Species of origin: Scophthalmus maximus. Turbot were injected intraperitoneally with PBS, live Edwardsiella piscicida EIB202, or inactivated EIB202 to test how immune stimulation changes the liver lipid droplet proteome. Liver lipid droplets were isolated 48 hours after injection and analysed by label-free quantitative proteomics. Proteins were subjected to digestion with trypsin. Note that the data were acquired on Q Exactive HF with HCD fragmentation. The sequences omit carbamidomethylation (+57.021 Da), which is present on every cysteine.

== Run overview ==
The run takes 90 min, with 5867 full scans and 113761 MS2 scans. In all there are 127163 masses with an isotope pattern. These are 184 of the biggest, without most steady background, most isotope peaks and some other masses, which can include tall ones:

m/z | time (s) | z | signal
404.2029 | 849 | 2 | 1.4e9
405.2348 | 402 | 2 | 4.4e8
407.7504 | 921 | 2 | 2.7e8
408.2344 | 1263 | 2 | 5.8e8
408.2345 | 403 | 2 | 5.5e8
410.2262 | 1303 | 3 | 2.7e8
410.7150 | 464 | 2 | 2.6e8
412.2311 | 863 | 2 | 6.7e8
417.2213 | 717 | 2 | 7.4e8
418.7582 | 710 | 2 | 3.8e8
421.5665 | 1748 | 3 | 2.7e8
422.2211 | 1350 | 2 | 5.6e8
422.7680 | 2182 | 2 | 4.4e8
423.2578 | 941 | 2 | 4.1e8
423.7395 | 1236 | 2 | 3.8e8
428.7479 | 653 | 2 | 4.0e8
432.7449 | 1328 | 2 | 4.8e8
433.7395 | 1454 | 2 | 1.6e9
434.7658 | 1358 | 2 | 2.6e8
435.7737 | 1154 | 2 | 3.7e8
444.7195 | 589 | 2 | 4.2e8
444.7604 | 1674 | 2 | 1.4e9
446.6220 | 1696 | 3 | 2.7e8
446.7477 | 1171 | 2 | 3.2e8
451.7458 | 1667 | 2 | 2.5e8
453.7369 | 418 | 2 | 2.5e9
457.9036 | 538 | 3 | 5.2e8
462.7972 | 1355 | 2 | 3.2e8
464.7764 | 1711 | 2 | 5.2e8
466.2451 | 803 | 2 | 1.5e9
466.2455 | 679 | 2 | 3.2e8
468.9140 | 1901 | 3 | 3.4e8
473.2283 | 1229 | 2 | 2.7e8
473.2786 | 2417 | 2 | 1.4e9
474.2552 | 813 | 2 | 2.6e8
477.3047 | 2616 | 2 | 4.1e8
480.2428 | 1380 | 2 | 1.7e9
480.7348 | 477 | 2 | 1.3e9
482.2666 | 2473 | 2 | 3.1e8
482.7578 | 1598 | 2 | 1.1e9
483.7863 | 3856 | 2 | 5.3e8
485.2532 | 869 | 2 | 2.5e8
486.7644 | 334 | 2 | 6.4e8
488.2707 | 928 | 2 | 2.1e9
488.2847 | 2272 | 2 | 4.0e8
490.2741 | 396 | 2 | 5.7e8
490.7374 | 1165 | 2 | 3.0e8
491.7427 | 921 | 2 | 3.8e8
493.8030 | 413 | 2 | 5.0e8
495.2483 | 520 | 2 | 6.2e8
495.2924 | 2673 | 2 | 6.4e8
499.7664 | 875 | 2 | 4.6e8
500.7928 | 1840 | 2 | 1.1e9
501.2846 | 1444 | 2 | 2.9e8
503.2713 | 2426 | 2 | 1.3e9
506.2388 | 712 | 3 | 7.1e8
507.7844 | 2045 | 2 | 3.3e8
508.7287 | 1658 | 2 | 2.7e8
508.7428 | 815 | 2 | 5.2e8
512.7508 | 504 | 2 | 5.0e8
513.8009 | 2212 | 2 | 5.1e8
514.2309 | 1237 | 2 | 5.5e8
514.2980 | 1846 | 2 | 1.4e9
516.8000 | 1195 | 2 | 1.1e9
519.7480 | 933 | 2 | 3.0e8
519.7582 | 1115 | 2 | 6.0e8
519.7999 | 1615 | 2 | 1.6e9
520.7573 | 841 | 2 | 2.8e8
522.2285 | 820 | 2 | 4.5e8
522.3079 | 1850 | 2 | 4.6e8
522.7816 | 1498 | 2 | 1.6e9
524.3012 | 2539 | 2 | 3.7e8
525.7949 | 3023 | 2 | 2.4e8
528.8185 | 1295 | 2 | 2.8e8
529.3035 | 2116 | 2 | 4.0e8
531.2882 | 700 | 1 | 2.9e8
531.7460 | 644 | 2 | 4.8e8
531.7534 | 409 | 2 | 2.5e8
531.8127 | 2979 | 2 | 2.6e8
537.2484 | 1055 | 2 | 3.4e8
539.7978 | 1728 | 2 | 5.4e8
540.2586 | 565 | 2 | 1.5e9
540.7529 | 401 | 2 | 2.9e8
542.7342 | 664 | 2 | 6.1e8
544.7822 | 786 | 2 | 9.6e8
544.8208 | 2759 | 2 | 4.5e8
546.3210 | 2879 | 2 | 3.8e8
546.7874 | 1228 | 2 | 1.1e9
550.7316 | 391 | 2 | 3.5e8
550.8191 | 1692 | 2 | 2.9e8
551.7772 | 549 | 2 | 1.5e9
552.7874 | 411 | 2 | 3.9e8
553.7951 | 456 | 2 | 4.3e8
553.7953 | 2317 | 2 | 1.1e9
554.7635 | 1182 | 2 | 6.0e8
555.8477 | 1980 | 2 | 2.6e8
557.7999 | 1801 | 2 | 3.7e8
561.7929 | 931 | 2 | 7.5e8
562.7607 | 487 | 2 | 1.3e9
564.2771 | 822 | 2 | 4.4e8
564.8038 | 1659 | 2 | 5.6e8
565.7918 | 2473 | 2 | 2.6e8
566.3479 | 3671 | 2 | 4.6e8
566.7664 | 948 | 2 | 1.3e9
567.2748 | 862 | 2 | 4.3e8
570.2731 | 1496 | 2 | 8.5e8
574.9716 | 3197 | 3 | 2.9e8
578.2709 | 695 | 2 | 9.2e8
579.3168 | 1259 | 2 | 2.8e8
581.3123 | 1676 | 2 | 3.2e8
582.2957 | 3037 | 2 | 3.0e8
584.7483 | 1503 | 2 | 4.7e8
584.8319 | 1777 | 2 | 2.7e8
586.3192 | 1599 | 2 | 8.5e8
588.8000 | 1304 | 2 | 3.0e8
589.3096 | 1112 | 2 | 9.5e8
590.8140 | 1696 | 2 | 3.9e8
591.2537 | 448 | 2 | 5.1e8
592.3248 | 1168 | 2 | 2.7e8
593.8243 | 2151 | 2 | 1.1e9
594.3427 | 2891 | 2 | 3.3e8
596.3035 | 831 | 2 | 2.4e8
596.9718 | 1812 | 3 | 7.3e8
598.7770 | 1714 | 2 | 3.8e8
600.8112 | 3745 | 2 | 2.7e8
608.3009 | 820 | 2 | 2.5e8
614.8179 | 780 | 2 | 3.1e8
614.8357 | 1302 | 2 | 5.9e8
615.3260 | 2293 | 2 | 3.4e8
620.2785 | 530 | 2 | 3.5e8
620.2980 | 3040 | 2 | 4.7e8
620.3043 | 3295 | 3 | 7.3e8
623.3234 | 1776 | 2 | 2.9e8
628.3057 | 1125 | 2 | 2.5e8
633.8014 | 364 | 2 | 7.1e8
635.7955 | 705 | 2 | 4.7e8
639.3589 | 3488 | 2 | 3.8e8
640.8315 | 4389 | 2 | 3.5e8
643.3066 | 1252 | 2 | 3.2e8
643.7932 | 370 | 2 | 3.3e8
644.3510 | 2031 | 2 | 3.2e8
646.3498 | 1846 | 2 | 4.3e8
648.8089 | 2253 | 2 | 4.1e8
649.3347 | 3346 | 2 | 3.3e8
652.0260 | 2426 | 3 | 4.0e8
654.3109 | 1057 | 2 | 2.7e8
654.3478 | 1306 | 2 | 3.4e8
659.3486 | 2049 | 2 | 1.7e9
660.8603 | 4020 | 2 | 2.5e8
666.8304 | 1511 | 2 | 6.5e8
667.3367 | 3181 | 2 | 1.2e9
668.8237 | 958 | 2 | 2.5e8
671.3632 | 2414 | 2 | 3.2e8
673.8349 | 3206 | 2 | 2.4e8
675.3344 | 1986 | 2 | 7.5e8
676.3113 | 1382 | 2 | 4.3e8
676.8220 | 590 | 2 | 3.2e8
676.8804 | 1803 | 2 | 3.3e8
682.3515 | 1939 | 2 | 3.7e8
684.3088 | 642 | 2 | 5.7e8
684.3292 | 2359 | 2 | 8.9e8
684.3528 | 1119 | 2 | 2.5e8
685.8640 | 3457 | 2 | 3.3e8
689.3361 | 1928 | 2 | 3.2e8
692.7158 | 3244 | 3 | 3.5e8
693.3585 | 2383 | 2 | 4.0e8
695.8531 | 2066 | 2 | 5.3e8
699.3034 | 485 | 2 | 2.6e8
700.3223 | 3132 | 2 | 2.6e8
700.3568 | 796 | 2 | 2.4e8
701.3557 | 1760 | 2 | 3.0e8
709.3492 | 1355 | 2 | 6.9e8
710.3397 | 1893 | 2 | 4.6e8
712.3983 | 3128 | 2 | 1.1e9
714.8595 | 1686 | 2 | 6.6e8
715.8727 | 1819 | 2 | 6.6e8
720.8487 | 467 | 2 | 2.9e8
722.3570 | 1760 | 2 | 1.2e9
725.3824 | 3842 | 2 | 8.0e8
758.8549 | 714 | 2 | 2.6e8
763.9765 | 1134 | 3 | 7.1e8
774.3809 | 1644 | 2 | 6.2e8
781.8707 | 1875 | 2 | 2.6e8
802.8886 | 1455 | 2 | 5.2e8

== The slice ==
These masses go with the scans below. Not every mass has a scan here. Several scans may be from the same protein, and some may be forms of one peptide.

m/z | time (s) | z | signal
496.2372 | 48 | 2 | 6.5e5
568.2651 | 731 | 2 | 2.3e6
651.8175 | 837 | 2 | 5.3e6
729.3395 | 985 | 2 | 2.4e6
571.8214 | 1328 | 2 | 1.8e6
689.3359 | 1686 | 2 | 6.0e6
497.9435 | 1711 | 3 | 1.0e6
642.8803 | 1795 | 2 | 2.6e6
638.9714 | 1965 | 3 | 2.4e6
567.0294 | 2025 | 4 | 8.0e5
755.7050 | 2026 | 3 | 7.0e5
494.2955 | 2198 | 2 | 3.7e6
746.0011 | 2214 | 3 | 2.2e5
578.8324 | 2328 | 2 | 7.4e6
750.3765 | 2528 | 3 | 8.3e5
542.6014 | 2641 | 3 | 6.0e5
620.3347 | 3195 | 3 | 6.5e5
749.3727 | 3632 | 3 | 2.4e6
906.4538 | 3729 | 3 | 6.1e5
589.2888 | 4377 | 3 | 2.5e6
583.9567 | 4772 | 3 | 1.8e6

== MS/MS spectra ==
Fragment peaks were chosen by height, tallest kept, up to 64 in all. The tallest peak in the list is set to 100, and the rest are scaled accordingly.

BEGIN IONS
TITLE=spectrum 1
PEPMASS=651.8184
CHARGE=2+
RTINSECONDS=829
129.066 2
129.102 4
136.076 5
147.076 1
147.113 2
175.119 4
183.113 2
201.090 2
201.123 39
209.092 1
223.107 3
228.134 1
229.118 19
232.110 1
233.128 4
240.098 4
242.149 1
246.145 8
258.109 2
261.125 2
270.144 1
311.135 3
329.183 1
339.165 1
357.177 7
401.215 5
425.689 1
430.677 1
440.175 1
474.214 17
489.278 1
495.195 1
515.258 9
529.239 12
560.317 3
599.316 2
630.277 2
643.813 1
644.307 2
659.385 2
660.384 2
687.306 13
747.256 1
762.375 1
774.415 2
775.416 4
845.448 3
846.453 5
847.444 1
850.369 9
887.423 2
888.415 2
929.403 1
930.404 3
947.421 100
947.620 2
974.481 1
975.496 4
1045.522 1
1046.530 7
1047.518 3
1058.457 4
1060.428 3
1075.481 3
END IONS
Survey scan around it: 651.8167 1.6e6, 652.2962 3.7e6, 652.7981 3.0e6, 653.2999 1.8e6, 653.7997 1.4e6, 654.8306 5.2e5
Peak labels: 175.119 is y1, 489.278 is y4, 560.317 is y5, 659.385 is y6, 774.415 is y7, 845.448 is y8, 974.481 is y9, 1045.522 is y10, 258.109 is b2, 240.098 is b2-H2O, 311.135 is b3-H2O, 440.175 is b4-H2O
Peptide: EQAEADVASLNR
Chance of being right: 0.90

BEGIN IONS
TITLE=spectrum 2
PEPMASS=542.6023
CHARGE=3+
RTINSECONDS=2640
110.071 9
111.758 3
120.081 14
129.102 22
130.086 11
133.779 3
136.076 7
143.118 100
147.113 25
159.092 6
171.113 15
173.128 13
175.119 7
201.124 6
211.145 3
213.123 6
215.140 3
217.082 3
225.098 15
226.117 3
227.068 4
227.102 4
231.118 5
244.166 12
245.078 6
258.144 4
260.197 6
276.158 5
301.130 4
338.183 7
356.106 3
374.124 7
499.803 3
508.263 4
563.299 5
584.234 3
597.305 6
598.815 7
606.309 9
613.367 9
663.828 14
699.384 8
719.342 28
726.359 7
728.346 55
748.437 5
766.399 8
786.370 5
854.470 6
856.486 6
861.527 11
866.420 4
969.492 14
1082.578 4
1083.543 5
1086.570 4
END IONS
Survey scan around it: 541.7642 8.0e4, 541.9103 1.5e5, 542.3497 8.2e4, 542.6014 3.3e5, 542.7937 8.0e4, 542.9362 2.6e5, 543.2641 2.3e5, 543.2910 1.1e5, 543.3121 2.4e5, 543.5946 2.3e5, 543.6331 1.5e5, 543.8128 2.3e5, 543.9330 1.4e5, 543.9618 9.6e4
Peak labels: 147.113 is y1, 260.197 is y2, 563.299 is y5, 726.359 is y6, 854.470 is y7, 969.492 is y8, 1082.578 is y9, 606.309 is y10^2+, 663.828 is y11^2+, 728.346 is y12^2+, 171.113 is b2, 129.102 is y1-H2O, 130.086 is y1-NH3, 597.305 is y10-H2O^2+, 719.342 is y12-H2O^2+, 143.118 is a2, 173.128 is int(SL-CO), 201.124 is int(SL), 217.082 is int(SE), 227.068 is int(ED-H2O), 245.078 is int(ED), 136.076 is imm Y
Peptide: GIEDELDKYSESLK
Chance of being right: 0.99

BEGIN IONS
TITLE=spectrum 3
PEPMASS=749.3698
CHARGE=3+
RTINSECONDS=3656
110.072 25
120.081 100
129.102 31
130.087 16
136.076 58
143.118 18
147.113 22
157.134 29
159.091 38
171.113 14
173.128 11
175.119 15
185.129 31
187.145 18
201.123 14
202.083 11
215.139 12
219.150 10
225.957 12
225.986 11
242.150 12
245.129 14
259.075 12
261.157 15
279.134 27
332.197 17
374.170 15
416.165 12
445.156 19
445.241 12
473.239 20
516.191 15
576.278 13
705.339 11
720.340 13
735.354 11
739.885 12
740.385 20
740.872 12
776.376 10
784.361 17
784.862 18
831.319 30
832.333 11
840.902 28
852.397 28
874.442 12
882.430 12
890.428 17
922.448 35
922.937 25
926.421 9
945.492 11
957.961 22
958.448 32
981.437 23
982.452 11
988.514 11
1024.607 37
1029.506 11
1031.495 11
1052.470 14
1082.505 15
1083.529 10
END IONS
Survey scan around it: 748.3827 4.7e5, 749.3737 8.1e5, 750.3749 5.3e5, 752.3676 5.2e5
Peak labels: 147.113 is y1, 735.354 is y6, 882.430 is y7, 1082.505 is y9, 784.361 is y13^2+, 840.902 is y14^2+, 922.448 is y15^2+, 957.961 is y16^2+, 1031.495 is y17^2+, 185.129 is b2, 332.197 is b3, 129.102 is y1-H2O, 130.087 is y1-NH3, 157.134 is a2, 110.072 is imm H, 120.081 is imm F, 136.076 is imm Y, 784.862 is y13^2+ M+1
Peptide: LAFAYLEDLQAEFHEQHGK
Chance of being right: 0.99

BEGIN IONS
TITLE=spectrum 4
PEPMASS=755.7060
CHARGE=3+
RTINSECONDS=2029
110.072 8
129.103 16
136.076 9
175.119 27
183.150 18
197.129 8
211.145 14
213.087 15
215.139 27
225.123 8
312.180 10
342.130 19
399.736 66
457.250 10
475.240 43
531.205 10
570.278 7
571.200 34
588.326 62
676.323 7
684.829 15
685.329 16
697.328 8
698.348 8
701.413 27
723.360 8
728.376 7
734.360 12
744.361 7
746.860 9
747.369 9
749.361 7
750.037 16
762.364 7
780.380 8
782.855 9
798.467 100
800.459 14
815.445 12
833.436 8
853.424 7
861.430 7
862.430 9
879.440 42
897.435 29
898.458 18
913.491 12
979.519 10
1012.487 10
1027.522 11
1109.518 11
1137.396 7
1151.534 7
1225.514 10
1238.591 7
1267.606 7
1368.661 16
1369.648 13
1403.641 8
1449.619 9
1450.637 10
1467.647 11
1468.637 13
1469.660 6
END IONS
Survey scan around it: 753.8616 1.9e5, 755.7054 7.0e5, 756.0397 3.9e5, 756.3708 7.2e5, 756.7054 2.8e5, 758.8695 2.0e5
Peak labels: 175.119 is y1, 312.180 is y2, 475.240 is y3, 588.326 is y4, 701.413 is y5, 798.467 is y6, 399.736 is y6^2+, 913.491 is y7, 457.250 is y7^2+, 1027.522 is y8, 1368.661 is y11, 684.829 is y11^2+, 734.360 is y12^2+, 853.424 is y14^2+, 697.328 is b6, 897.435 is b8, 1109.518 is b10, 1238.591 is b11, 1467.647 is b13, 782.855 is b14^2+, 570.278 is y9-NH3^2+, 676.323 is y11-NH3^2+, 225.123 is b2-H2O, 780.380 is b7-H2O, 879.440 is b8-H2O, 1403.641 is b13-CH4SO, 1449.619 is b13-H2O, 1450.637 is b13-NH3, 215.139 is a2, 750.037 is p-NH3^3+, 183.150 is int(PI-CO), 197.129 is int(VP), 211.145 is int(PI), 213.087 is int(PD), 342.130 is int(PDE), 571.200 is int(PDEND), 110.072 is imm H, 136.076 is imm Y, 685.329 is y11^2+ M+1
Peptide: ELGM[+15.9949]LHTVPDENDPIIYHR
Chance of being right: 0.99

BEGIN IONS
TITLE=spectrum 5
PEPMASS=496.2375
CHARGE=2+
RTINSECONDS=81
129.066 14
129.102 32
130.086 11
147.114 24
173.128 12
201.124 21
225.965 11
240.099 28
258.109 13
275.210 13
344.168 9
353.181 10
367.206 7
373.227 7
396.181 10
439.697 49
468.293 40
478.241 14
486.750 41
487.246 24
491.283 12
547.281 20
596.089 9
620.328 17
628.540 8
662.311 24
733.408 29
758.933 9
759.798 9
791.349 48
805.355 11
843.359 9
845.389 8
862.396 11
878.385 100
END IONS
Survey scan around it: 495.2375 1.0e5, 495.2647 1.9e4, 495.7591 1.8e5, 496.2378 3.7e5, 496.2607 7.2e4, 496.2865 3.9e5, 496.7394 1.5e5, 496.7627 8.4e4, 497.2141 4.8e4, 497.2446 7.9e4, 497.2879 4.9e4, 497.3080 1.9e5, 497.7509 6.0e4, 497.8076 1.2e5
Peak labels: 147.114 is y1, 547.281 is y4, 662.311 is y5, 791.349 is y6, 396.181 is y6^2+, 878.385 is y7, 439.697 is y7^2+, 201.124 is b2, 129.102 is y1-H2O, 130.086 is y1-NH3, 173.128 is a2
Peptide: ISEDERDK
Chance of being right: 0.95

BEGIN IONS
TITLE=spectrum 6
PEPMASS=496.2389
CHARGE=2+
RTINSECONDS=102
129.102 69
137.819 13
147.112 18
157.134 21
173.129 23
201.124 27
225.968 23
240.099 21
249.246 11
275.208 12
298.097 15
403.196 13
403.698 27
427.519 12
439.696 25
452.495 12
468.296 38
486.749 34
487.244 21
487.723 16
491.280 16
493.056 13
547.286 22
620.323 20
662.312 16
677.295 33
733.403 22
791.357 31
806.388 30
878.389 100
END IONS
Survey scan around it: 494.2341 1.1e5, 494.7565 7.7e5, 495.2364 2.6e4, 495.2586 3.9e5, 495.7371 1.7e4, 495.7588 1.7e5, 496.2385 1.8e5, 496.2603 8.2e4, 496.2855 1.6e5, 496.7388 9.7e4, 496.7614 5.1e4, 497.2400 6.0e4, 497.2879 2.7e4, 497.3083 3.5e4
The same precursor as scan 5 and at about the same time. Shared peaks include scan 5's b2, y1, y4, y5, y6, y7 and y7^2+.
Peak labels: 147.112 is y1, 547.286 is y4, 662.312 is y5, 791.357 is y6, 878.389 is y7, 439.696 is y7^2+, 201.124 is b2, 129.102 is y1-H2O, 173.129 is a2, 487.723 is p-NH3^2+
Peptide: ISEDERDK
Chance of being right: 0.95

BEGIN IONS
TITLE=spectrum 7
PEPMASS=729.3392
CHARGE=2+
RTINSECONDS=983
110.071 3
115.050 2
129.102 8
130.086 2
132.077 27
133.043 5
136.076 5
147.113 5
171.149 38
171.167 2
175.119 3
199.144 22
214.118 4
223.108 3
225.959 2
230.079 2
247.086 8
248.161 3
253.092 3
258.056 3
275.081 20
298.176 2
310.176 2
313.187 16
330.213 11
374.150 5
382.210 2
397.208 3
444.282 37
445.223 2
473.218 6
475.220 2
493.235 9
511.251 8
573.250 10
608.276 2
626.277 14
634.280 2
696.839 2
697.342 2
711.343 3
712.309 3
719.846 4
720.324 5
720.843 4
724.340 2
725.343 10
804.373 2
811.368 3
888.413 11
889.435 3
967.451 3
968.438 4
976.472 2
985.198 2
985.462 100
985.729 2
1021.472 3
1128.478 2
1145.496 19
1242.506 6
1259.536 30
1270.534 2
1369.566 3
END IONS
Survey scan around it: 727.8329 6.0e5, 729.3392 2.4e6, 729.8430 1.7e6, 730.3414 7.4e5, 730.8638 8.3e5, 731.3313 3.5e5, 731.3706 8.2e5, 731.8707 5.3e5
Peak labels: 147.113 is y1, 310.176 is y2, 397.208 is y3, 511.251 is y4, 626.277 is y5, 725.343 is y6, 888.413 is y7, 985.462 is y8, 493.235 is y8^2+, 1145.496 is y9, 573.250 is y9^2+, 1259.536 is y10, 199.144 is b2, 313.187 is b3, 473.218 is b4, 129.102 is y1-H2O, 130.086 is y1-NH3, 967.451 is y8-H2O, 968.438 is y8-NH3, 1242.506 is y10-NH3, 171.149 is a2, 445.223 is a4, 214.118 is int(VN), 230.079 is int(DN), 247.086 is int(NC-CO), 275.081 is int(NC), 374.150 is int(VNC), 475.220 is int(PYVD), 133.043 is imm C(cam), 136.076 is imm Y
Peptide: VVNCPYVDNSYK
Chance of being right: 0.99

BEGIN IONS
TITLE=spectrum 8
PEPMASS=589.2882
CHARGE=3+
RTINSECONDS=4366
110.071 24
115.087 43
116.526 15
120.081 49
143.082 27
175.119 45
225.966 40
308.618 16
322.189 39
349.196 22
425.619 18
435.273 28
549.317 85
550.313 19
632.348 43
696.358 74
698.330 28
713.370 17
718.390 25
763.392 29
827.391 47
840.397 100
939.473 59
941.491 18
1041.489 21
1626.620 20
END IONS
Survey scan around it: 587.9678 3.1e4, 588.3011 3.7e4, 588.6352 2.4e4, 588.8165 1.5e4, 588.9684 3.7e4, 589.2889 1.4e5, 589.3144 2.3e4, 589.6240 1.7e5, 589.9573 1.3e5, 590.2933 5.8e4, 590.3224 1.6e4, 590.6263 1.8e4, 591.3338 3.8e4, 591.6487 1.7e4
Peak labels: 175.119 is y1, 322.189 is y2, 435.273 is y3, 549.317 is y4, 696.358 is y5, 827.391 is y6, 1041.489 is y8, 143.082 is b2, 840.397 is b8, 939.473 is b9, 763.392 is y6-CH4SO, 115.087 is a2, 110.071 is imm H, 120.081 is imm F
Peptide: AAGQHFLDVMM[+15.9949]NLFR
Chance of being right: 0.95

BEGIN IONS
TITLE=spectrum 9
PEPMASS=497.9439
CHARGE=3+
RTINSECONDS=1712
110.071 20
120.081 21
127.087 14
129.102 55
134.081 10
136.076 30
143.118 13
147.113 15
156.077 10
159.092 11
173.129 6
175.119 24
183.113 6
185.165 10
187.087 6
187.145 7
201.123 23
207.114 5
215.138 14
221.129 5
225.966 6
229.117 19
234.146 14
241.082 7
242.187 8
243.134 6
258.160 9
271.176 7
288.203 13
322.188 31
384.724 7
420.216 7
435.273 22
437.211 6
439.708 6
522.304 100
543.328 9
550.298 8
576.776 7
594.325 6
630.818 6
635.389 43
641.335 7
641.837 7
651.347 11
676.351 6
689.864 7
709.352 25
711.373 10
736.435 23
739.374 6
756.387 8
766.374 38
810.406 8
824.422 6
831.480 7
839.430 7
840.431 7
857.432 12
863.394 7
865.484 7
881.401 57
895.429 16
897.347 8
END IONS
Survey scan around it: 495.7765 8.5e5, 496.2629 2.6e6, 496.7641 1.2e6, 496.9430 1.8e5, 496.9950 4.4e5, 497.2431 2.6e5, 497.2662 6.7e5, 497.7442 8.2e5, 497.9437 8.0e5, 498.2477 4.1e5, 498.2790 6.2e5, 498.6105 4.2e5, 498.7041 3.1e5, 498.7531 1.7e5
Peak labels: 175.119 is y1, 288.203 is y2, 435.273 is y3, 522.304 is y4, 635.389 is y5, 736.435 is y6, 865.484 is y7, 689.864 is y11^2+, 242.187 is b2, 756.387 is b6, 857.432 is b7, 271.176 is y2-NH3, 739.374 is b6-NH3, 839.430 is b7-H2O, 420.216 is b7-H2O^2+, 120.081 is imm F, 840.431 is b7-H2O M+1
Peptide: LKQEQETLSFIR
Chance of being right: 0.99

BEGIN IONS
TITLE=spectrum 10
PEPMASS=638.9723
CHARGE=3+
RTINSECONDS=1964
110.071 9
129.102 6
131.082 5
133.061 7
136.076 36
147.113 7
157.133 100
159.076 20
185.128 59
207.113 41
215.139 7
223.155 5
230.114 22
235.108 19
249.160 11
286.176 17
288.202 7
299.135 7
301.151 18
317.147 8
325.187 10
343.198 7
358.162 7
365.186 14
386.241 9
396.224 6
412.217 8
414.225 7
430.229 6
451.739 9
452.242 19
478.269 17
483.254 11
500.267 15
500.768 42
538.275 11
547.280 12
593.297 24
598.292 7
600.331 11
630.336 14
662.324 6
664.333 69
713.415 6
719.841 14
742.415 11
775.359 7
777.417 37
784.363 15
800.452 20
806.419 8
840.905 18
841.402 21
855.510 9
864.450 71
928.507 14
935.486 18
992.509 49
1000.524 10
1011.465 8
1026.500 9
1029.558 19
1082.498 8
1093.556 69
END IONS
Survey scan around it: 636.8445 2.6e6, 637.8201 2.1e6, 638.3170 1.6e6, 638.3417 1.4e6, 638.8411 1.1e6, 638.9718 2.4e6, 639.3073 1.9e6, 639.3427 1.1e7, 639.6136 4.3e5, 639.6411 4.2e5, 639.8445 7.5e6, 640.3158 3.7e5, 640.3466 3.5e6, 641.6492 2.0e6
Relative to scan 3, this peptide measures about 331.19 Da lighter. Shared peaks include scan 3's y1, y9, y13^2+ and y14^2+.
Peak labels: 147.113 is y1, 598.292 is y5, 1011.465 is y8, 1082.498 is y9, 662.324 is y11^2+, 719.841 is y12^2+, 784.363 is y13^2+, 840.905 is y14^2+, 235.108 is b2, 129.102 is y1-H2O, 775.359 is y13-H2O^2+, 207.113 is a2, 110.071 is imm H, 136.076 is imm Y, 841.402 is y14^2+ M+1
Peptide: AYLEDLQAEFHEQHGK
Chance of being right: 0.95

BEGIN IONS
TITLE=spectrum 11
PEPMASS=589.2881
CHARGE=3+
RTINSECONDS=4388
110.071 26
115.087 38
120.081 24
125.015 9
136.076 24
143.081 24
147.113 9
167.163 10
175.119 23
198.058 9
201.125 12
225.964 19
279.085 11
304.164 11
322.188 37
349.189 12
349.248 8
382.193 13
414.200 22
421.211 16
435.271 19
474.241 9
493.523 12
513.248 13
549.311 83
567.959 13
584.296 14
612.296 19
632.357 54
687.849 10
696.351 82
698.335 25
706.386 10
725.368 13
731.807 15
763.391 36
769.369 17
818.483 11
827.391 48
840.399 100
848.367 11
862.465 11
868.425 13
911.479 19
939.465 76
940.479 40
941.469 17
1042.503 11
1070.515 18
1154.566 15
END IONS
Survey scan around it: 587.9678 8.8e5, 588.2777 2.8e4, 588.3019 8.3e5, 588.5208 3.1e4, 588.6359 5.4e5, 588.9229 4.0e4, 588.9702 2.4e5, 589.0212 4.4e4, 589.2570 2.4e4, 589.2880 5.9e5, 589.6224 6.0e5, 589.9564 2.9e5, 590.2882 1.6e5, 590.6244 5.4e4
Same precursor as scan 8 and at about the same time. Shared peaks include scan 8's b8, b9, y1, y2, y3, y4, y5 and y6.
Peak labels: 175.119 is y1, 322.188 is y2, 435.271 is y3, 549.311 is y4, 696.351 is y5, 827.391 is y6, 414.200 is y6^2+, 1154.566 is y9, 143.081 is b2, 612.296 is b6, 725.368 is b7, 840.399 is b8, 939.465 is b9, 1070.515 is b10, 763.391 is y6-CH4SO, 862.465 is y7-CH4SO, 115.087 is a2, 584.296 is a6, 911.479 is a9, 567.959 is p-CH4SO^3+, 279.085 is int(MM[+15.9949]), 513.248 is int(HFLD), 110.071 is imm H, 120.081 is imm F
Peptide: AAGQHFLDVMM[+15.9949]NLFR
Chance of being right: 0.99

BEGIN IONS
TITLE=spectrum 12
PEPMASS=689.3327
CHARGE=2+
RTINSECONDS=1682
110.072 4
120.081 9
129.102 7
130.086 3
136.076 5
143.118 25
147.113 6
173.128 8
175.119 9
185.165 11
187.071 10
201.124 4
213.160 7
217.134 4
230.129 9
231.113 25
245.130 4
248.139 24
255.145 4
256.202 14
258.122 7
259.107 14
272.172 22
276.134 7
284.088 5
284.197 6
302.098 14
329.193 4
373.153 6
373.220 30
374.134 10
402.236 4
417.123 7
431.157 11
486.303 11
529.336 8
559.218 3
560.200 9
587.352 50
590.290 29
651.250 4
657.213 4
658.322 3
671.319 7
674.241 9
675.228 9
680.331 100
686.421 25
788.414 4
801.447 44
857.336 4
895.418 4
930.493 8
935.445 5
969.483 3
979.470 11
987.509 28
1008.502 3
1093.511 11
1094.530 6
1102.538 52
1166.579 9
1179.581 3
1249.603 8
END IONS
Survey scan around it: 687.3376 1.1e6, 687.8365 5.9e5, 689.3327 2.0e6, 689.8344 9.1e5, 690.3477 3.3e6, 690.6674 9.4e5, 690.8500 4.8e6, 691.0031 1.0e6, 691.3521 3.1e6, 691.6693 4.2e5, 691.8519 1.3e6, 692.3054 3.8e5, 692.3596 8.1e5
Peak labels: 175.119 is y1, 272.172 is y2, 373.220 is y3, 486.303 is y4, 587.352 is y5, 686.421 is y6, 801.447 is y7, 930.493 is y8, 987.509 is y9, 1102.538 is y10, 1249.603 is y11, 276.134 is b2, 255.145 is y2-NH3, 258.122 is b2-H2O, 259.107 is b2-NH3, 373.153 is b3-H2O, 374.134 is b3-NH3, 431.157 is b4-NH3, 559.218 is b5-H2O, 560.200 is b5-NH3, 674.241 is b6-H2O, 675.228 is b6-NH3, 248.139 is a2, 680.331 is p-H2O^2+, 173.128 is int(VT-CO), 187.071 is int(GE), 201.124 is int(VT), 284.088 is int(DGE-H2O), 302.098 is int(DGE), 417.123 is int(DGED), 120.081 is imm F
Peptide: QFDGEDVTITPR
Chance of being right: 0.90

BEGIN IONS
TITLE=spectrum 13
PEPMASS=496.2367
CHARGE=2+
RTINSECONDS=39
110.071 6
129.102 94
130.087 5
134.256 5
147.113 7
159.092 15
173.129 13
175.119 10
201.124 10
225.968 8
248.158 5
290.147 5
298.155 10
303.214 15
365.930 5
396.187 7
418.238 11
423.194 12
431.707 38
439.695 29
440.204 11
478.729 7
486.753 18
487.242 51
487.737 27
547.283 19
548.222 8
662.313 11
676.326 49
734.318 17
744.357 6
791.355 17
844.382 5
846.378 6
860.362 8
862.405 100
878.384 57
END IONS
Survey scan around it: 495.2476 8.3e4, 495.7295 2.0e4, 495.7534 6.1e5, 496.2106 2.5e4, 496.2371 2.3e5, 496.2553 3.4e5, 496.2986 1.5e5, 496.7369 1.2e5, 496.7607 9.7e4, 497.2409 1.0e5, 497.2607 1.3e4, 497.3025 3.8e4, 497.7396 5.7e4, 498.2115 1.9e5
Same precursor as scan 5. Recurring here: scan 5's b2, y1, y4, y5, y6, y6^2+, y7 and y7^2+.
Peak labels: 147.113 is y1, 418.238 is y3, 547.283 is y4, 662.313 is y5, 791.355 is y6, 396.187 is y6^2+, 878.384 is y7, 439.695 is y7^2+, 201.124 is b2, 423.194 is b7^2+, 129.102 is y1-H2O, 130.087 is y1-NH3, 860.362 is y7-H2O, 173.129 is a2, 487.242 is p-H2O^2+
Peptide: ISEDERDK
Chance of being right: 0.95

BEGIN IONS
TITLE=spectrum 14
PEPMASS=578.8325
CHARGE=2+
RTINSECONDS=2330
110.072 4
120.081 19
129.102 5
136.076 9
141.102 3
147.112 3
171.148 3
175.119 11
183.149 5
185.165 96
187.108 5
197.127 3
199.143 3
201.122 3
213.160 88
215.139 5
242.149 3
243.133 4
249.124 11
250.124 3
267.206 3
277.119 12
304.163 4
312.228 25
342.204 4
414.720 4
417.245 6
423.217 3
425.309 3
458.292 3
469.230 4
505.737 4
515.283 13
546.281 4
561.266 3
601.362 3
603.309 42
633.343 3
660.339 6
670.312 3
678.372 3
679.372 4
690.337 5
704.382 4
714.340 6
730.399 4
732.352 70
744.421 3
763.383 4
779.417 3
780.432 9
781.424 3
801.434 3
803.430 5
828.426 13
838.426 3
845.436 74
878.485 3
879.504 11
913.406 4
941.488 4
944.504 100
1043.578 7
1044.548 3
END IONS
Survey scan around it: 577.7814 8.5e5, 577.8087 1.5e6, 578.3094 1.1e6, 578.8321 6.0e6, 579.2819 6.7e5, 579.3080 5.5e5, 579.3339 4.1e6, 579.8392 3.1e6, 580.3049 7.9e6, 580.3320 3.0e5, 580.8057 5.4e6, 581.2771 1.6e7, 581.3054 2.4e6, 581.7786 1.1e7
Peak labels: 175.119 is y1, 304.163 is y2, 417.245 is y3, 603.309 is y5, 732.352 is y6, 845.436 is y7, 944.504 is y8, 1043.578 is y9, 213.160 is b2, 312.228 is b3, 425.309 is b4, 714.340 is y6-H2O, 185.165 is a2, 171.148 is int(VV-CO), 199.143 is int(VV), 215.139 is int(LE-CO), 243.133 is int(LE), 342.204 is int(VLE)
Peptide: LVVLEGELER
Chance of being right: 0.99

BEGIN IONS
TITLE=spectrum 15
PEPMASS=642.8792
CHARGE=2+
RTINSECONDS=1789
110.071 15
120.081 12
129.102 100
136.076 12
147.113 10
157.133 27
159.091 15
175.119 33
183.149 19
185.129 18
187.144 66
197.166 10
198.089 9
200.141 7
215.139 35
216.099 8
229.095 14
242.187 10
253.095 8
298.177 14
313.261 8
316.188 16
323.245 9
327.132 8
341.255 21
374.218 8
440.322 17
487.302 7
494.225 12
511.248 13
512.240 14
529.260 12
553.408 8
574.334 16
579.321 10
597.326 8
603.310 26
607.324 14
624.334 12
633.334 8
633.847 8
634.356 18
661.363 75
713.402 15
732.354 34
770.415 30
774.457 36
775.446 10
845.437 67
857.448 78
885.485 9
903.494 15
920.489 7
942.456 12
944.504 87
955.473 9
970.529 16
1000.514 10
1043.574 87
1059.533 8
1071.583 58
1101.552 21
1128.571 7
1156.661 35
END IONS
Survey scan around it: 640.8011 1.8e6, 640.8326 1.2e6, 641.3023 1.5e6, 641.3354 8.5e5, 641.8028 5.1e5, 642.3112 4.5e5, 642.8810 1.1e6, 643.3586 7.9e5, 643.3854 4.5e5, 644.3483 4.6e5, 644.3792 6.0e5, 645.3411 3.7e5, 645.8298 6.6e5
Compared with scan 14, this peptide measures about 128.09 Da heavier. Shared peaks include that scan's y1, y5, y6, y7, y8 and y9. Moved by the same mass: that scan's b2 to 341.255 (b3 here), b3 to 440.322 (b4 here), b4 to 553.408 (b5 here).
Peak labels: 175.119 is y1, 603.310 is y5, 732.354 is y6, 845.437 is y7, 944.504 is y8, 1043.574 is y9, 1156.661 is y10, 242.187 is b2, 341.255 is b3, 440.322 is b4, 553.408 is b5, 529.260 is y4-NH3, 323.245 is b3-H2O, 313.261 is a3
Peptide: KLVVLEGELER
Chance of being right: 0.99
Looks chimeric with: TITISGPQEAIR [z=2] - 215.139 is b2, 316.188 is b3, 770.415 is y7, 857.448 is y8, 970.529 is y9, 1071.583 is y10

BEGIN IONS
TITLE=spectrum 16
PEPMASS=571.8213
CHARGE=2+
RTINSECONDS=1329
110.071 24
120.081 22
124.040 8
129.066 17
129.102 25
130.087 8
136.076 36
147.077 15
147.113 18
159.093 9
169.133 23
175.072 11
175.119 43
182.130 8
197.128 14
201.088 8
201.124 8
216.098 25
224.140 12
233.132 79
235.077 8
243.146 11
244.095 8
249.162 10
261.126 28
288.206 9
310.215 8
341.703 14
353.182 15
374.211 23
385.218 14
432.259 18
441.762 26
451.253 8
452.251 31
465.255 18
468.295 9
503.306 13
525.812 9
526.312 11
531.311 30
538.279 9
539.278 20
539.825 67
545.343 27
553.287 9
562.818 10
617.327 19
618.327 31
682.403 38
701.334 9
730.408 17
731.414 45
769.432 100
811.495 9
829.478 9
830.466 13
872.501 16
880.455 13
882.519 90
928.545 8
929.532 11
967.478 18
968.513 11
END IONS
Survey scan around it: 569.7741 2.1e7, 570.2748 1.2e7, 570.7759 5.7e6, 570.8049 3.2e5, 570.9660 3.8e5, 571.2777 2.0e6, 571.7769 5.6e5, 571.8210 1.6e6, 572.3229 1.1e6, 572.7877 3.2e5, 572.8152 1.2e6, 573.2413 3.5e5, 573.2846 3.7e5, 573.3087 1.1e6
Peak labels: 175.119 is y1, 288.206 is y2, 432.259 is y4, 545.343 is y5, 682.403 is y6, 341.703 is y6^2+, 769.432 is y7, 385.218 is y7^2+, 882.519 is y8, 441.762 is y8^2+, 261.126 is b2, 374.211 is b3, 968.513 is b9, 197.128 is b2-CH4SO, 310.215 is b3-CH4SO, 233.132 is a2, 539.825 is p-CH4SO^2+, 562.818 is p-H2O^2+, 201.124 is int(LS), 110.071 is imm H
Peptide: M[+15.9949]ILSHLSGIR
Chance of being right: 0.99

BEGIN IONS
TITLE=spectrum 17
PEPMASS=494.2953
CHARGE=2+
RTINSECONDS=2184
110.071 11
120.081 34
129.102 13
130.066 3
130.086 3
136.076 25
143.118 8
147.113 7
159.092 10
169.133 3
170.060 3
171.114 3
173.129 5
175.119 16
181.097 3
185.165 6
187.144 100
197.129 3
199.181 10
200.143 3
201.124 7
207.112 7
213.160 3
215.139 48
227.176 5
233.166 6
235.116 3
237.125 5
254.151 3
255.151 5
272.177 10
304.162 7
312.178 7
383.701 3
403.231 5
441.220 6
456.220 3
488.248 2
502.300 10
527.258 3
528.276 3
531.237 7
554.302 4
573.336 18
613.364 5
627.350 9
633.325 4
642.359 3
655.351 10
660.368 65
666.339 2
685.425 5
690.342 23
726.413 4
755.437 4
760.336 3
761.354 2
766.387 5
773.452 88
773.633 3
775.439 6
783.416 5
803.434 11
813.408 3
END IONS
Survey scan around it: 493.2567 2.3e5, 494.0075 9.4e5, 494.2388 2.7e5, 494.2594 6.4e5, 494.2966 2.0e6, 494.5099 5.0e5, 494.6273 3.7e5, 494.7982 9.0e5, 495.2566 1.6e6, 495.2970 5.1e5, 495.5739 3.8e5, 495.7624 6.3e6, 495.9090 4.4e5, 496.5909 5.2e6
Peak labels: 175.119 is y1, 304.162 is y2, 403.231 is y3, 502.300 is y4, 573.336 is y5, 660.368 is y6, 773.452 is y7, 215.139 is b2, 642.359 is y6-H2O, 755.437 is y7-H2O, 197.129 is b2-H2O, 187.144 is a2, 143.118 is int(AV-CO), 171.114 is int(AV), 173.129 is int(LS-CO), 199.181 is int(LL-CO), 201.124 is int(LS), 227.176 is int(LL)
Peptide: TLLSAVVER
Chance of being right: 0.99

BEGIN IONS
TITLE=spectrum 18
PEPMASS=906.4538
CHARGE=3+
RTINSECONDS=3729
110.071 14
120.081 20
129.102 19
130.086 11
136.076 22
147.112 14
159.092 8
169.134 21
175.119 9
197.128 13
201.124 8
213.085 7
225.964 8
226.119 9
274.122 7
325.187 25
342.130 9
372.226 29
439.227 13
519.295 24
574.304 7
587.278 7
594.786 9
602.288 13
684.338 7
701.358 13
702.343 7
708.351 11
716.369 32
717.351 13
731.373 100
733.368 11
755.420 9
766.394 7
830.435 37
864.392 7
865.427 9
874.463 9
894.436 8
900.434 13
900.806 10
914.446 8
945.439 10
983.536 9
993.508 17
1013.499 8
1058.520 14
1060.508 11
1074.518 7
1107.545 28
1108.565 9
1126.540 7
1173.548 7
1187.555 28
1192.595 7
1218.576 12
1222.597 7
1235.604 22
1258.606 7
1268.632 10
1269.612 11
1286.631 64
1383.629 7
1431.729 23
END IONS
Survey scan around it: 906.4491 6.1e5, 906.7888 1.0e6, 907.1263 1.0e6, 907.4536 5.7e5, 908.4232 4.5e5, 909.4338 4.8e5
Peak labels: 147.112 is y1, 372.226 is y3, 519.295 is y4, 731.373 is y6, 830.435 is y7, 993.508 is y8, 1107.545 is y9, 1235.604 is y10, 1431.729 is y12, 716.369 is y12^2+, 1222.597 is y21^2+, 274.122 is b2, 945.439 is b8, 1058.520 is b9, 1187.555 is b10, 1286.631 is b11, 1173.548 is b20^2+, 129.102 is y1-H2O, 130.086 is y1-NH3, 1218.576 is y10-NH3, 1268.632 is b11-H2O, 1269.612 is b11-NH3, 733.368 is b13-NH3^2+, 900.434 is p-H2O^3+, 169.134 is int(VP-CO), 197.128 is int(VP), 213.085 is int(PD), 226.119 is int(PQ), 325.187 is int(PVQ), 439.227 is int(PVQN), 701.358 is int(PVQNYV), 120.081 is imm F, 136.076 is imm Y
Peptide: LCEEGKLDLEVPVQNYVPDFPQK
Chance of being right: 0.99

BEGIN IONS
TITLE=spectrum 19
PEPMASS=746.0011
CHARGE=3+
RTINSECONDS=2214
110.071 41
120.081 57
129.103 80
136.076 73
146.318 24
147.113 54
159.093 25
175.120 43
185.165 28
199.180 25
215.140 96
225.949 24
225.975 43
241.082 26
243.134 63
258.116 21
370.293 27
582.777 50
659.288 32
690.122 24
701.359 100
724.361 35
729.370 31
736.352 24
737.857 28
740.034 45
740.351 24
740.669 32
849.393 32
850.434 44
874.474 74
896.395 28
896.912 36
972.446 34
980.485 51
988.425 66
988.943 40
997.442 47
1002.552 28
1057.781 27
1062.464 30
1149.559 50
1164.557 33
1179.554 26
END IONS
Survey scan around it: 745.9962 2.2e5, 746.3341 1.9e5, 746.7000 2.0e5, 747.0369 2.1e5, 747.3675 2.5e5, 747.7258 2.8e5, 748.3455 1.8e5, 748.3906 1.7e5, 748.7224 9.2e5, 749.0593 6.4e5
Peak labels: none made
Peptide: not identified

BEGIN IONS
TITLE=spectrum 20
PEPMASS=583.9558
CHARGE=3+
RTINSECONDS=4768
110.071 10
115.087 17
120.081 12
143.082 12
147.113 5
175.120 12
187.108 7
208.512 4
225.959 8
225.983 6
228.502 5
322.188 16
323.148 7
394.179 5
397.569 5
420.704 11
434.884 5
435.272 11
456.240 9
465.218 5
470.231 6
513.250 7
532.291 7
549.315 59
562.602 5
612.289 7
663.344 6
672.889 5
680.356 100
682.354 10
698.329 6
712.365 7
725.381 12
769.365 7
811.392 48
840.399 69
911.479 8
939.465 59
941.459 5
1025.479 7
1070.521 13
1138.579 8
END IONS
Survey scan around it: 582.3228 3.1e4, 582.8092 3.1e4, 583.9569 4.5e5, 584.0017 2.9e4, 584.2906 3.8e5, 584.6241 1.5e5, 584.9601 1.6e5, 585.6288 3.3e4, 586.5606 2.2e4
Against scan 11, the neutral mass is about 16.00 Da lighter. Recurring here: that scan's b7, b8, b9, b10, y1, y2, y3 and y4. Moved by the same mass: that scan's y5 to 680.356, y6 to 811.392, y9 to 1138.579.
Peak labels: 175.120 is y1, 322.188 is y2, 435.272 is y3, 549.315 is y4, 680.356 is y5, 811.392 is y6, 1025.479 is y8, 513.250 is y8^2+, 1138.579 is y9, 143.082 is b2, 465.218 is b5, 612.289 is b6, 725.381 is b7, 840.399 is b8, 420.704 is b8^2+, 939.465 is b9, 470.231 is b9^2+, 1070.521 is b10, 532.291 is y4-NH3, 115.087 is a2, 911.479 is a9, 323.148 is int(GQH), 110.071 is imm H, 120.081 is imm F
Peptide: AAGQHFLDVMMNLFR
Chance of being right: 0.99

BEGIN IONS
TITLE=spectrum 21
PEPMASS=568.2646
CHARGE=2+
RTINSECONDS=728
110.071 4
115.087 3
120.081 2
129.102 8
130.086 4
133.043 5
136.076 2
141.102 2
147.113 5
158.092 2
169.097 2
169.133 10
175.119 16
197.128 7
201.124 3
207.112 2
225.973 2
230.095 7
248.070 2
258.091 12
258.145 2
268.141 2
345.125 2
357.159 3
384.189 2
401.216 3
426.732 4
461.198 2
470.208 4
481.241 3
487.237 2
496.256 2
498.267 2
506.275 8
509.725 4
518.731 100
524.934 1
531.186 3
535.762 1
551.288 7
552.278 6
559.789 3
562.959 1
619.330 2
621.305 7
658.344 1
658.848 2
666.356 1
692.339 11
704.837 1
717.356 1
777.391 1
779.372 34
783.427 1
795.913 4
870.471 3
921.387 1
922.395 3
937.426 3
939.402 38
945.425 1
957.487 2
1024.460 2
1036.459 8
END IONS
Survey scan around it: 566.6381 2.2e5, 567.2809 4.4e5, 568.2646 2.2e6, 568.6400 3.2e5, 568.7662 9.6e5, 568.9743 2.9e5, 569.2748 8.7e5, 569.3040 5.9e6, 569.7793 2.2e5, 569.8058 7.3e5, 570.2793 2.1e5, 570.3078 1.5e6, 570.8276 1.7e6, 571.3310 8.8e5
Peak labels: 175.119 is y1, 506.275 is y4, 621.305 is y5, 692.339 is y6, 779.372 is y7, 939.402 is y8, 470.208 is y8^2+, 1036.459 is y9, 518.731 is y9^2+, 197.128 is b2, 357.159 is b3, 158.092 is y1-NH3, 921.387 is y8-H2O, 461.198 is y8-H2O^2+, 509.725 is y9-H2O^2+, 169.133 is a2, 201.124 is int(TV), 230.095 is int(PC-CO), 248.070 is int(CS), 258.091 is int(PC), 345.125 is int(PCS), 531.186 is int(PCSAD), 133.043 is imm C(cam)
Peptide: VPCSADTVMR
Chance of being right: 0.99

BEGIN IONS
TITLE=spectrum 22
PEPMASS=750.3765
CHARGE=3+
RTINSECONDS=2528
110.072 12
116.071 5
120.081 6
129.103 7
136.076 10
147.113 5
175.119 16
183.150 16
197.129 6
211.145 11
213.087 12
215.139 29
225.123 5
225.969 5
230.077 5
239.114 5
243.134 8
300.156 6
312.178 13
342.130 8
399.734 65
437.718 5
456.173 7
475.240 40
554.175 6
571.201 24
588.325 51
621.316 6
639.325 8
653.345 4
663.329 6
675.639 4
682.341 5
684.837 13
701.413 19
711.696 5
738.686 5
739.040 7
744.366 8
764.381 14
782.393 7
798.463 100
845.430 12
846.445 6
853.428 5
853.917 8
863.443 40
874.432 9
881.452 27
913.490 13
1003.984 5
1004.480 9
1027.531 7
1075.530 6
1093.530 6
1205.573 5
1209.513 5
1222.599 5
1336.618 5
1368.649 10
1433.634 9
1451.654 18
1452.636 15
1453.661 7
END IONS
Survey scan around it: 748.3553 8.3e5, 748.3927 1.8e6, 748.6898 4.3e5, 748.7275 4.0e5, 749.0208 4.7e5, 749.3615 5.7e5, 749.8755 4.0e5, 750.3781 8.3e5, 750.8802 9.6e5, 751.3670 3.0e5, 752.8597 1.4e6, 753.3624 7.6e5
Relative to scan 4, the neutral mass is about 15.99 Da lighter. Shared peaks include that scan's y5, y6, y6^2+, y7, y8, y11, y11^2+ and y14^2+. Shifted by that mass: that scan's b8 to 881.452, b10 to 1093.530, b11 to 1222.599, b13 to 1451.654.
Peak labels: 175.119 is y1, 312.178 is y2, 475.240 is y3, 588.325 is y4, 701.413 is y5, 798.463 is y6, 399.734 is y6^2+, 913.490 is y7, 1027.531 is y8, 1368.649 is y11, 684.837 is y11^2+, 853.428 is y14^2+, 1003.984 is y17^2+, 243.134 is b2, 300.156 is b3, 782.393 is b7, 881.452 is b8, 1093.530 is b10, 1222.599 is b11, 1336.618 is b12, 1451.654 is b13, 225.123 is b2-H2O, 663.329 is b6-H2O, 764.381 is b7-H2O, 863.443 is b8-H2O, 1075.530 is b10-H2O, 1433.634 is b13-H2O, 215.139 is a2, 744.366 is p-H2O^3+, 183.150 is int(PI-CO), 197.129 is int(VP), 211.145 is int(PI), 213.087 is int(PD), 230.077 is int(ND), 239.114 is int(HT), 342.130 is int(PDE), 456.173 is int(PDEN), 571.201 is int(PDEND), 110.072 is imm H, 136.076 is imm Y, 1004.480 is y17^2+ M+1
Peptide: ELGMLHTVPDENDPIIYHR
Chance of being right: 0.99

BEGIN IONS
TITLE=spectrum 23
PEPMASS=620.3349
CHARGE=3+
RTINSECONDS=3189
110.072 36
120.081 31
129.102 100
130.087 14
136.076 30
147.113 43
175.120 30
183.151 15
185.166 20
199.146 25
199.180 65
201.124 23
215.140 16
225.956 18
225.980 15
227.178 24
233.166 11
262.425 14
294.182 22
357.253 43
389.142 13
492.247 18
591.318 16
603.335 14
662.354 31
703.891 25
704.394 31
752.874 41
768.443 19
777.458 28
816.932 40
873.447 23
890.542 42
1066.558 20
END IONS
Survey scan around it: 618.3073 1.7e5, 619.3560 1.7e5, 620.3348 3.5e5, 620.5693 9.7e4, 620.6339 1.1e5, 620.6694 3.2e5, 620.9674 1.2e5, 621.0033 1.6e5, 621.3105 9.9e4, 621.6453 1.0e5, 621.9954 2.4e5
Peak labels: none made
Peptide: not identified

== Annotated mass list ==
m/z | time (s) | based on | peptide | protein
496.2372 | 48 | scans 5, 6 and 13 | ISEDERDK | a variant or close relative of Beta-lactamase-related domain-containing protein (A0A6A4T7H0)
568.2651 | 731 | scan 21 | VPCSADTVMR | Beta-lactamase-related domain-containing protein (A0A6A4T7H0)
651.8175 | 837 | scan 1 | EQAEADVASLNR | a variant or close relative of Beta-lactamase-related domain-containing protein (A0A6A4T7H0)
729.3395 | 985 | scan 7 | VVNCPYVDNSYK | Beta-lactamase-related domain-containing protein (A0A6A4T7H0)
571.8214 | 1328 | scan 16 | M[+15.9949]ILSHLSGIR | Beta-lactamase-related domain-containing protein (A0A6A4T7H0)
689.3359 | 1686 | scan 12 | QFDGEDVTITPR | Beta-lactamase-related domain-containing protein (A0A6A4T7H0)
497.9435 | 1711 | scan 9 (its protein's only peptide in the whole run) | LKQEQETLSFIR | Exocyst complex component 7 (A0A2U9CNM6) (rests on one peptide)
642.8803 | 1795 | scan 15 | KLVVLEGELER | a variant or close relative of Beta-lactamase-related domain-containing protein (A0A6A4T7H0)
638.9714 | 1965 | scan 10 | AYLEDLQAEFHEQHGK | Uncharacterized protein (A0A6A4TGA2)
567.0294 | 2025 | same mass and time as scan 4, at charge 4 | ELGM[+15.9949]LHTVPDENDPIIYHR | Beta-lactamase-related domain-containing protein (A0A6A4T7H0)
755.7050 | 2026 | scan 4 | ELGM[+15.9949]LHTVPDENDPIIYHR | Beta-lactamase-related domain-containing protein (A0A6A4T7H0)
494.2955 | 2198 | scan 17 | TLLSAVVER | Beta-lactamase-related domain-containing protein (A0A6A4T7H0)
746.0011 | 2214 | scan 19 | no label | -
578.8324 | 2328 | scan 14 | LVVLEGELER | a variant or close relative of Beta-lactamase-related domain-containing protein (A0A6A4T7H0)
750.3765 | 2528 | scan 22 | ELGMLHTVPDENDPIIYHR | Beta-lactamase-related domain-containing protein (A0A6A4T7H0)
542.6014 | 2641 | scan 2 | GIEDELDKYSESLK | a variant or close relative of Beta-lactamase-related domain-containing protein (A0A6A4T7H0)
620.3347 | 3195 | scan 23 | no label | -
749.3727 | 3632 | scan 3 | LAFAYLEDLQAEFHEQHGK | Uncharacterized protein (A0A6A4TGA2)
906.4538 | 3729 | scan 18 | LCEEGKLDLEVPVQNYVPDFPQK | Beta-lactamase-related domain-containing protein (A0A6A4T7H0)
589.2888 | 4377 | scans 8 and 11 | AAGQHFLDVMM[+15.9949]NLFR | Beta-lactamase-related domain-containing protein (A0A6A4T7H0)
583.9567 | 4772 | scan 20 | AAGQHFLDVMMNLFR | Beta-lactamase-related domain-containing protein (A0A6A4T7H0)

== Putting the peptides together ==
- Scans 1, 2, 4, 5, 6, 7, 8, 11, 12, 13, 14, 15, 16, 17, 18, 20, 21 and 22: 13 peptides of Beta-lactamase-related domain-containing protein (F2P81_007003, A0A6A4T7H0) or of its close relatives.
- Scans 3 and 10: 2 peptides of Uncharacterized protein (F2P81_005786, A0A6A4TGA2). These scans cover residues 375-393 of its 3027 residues.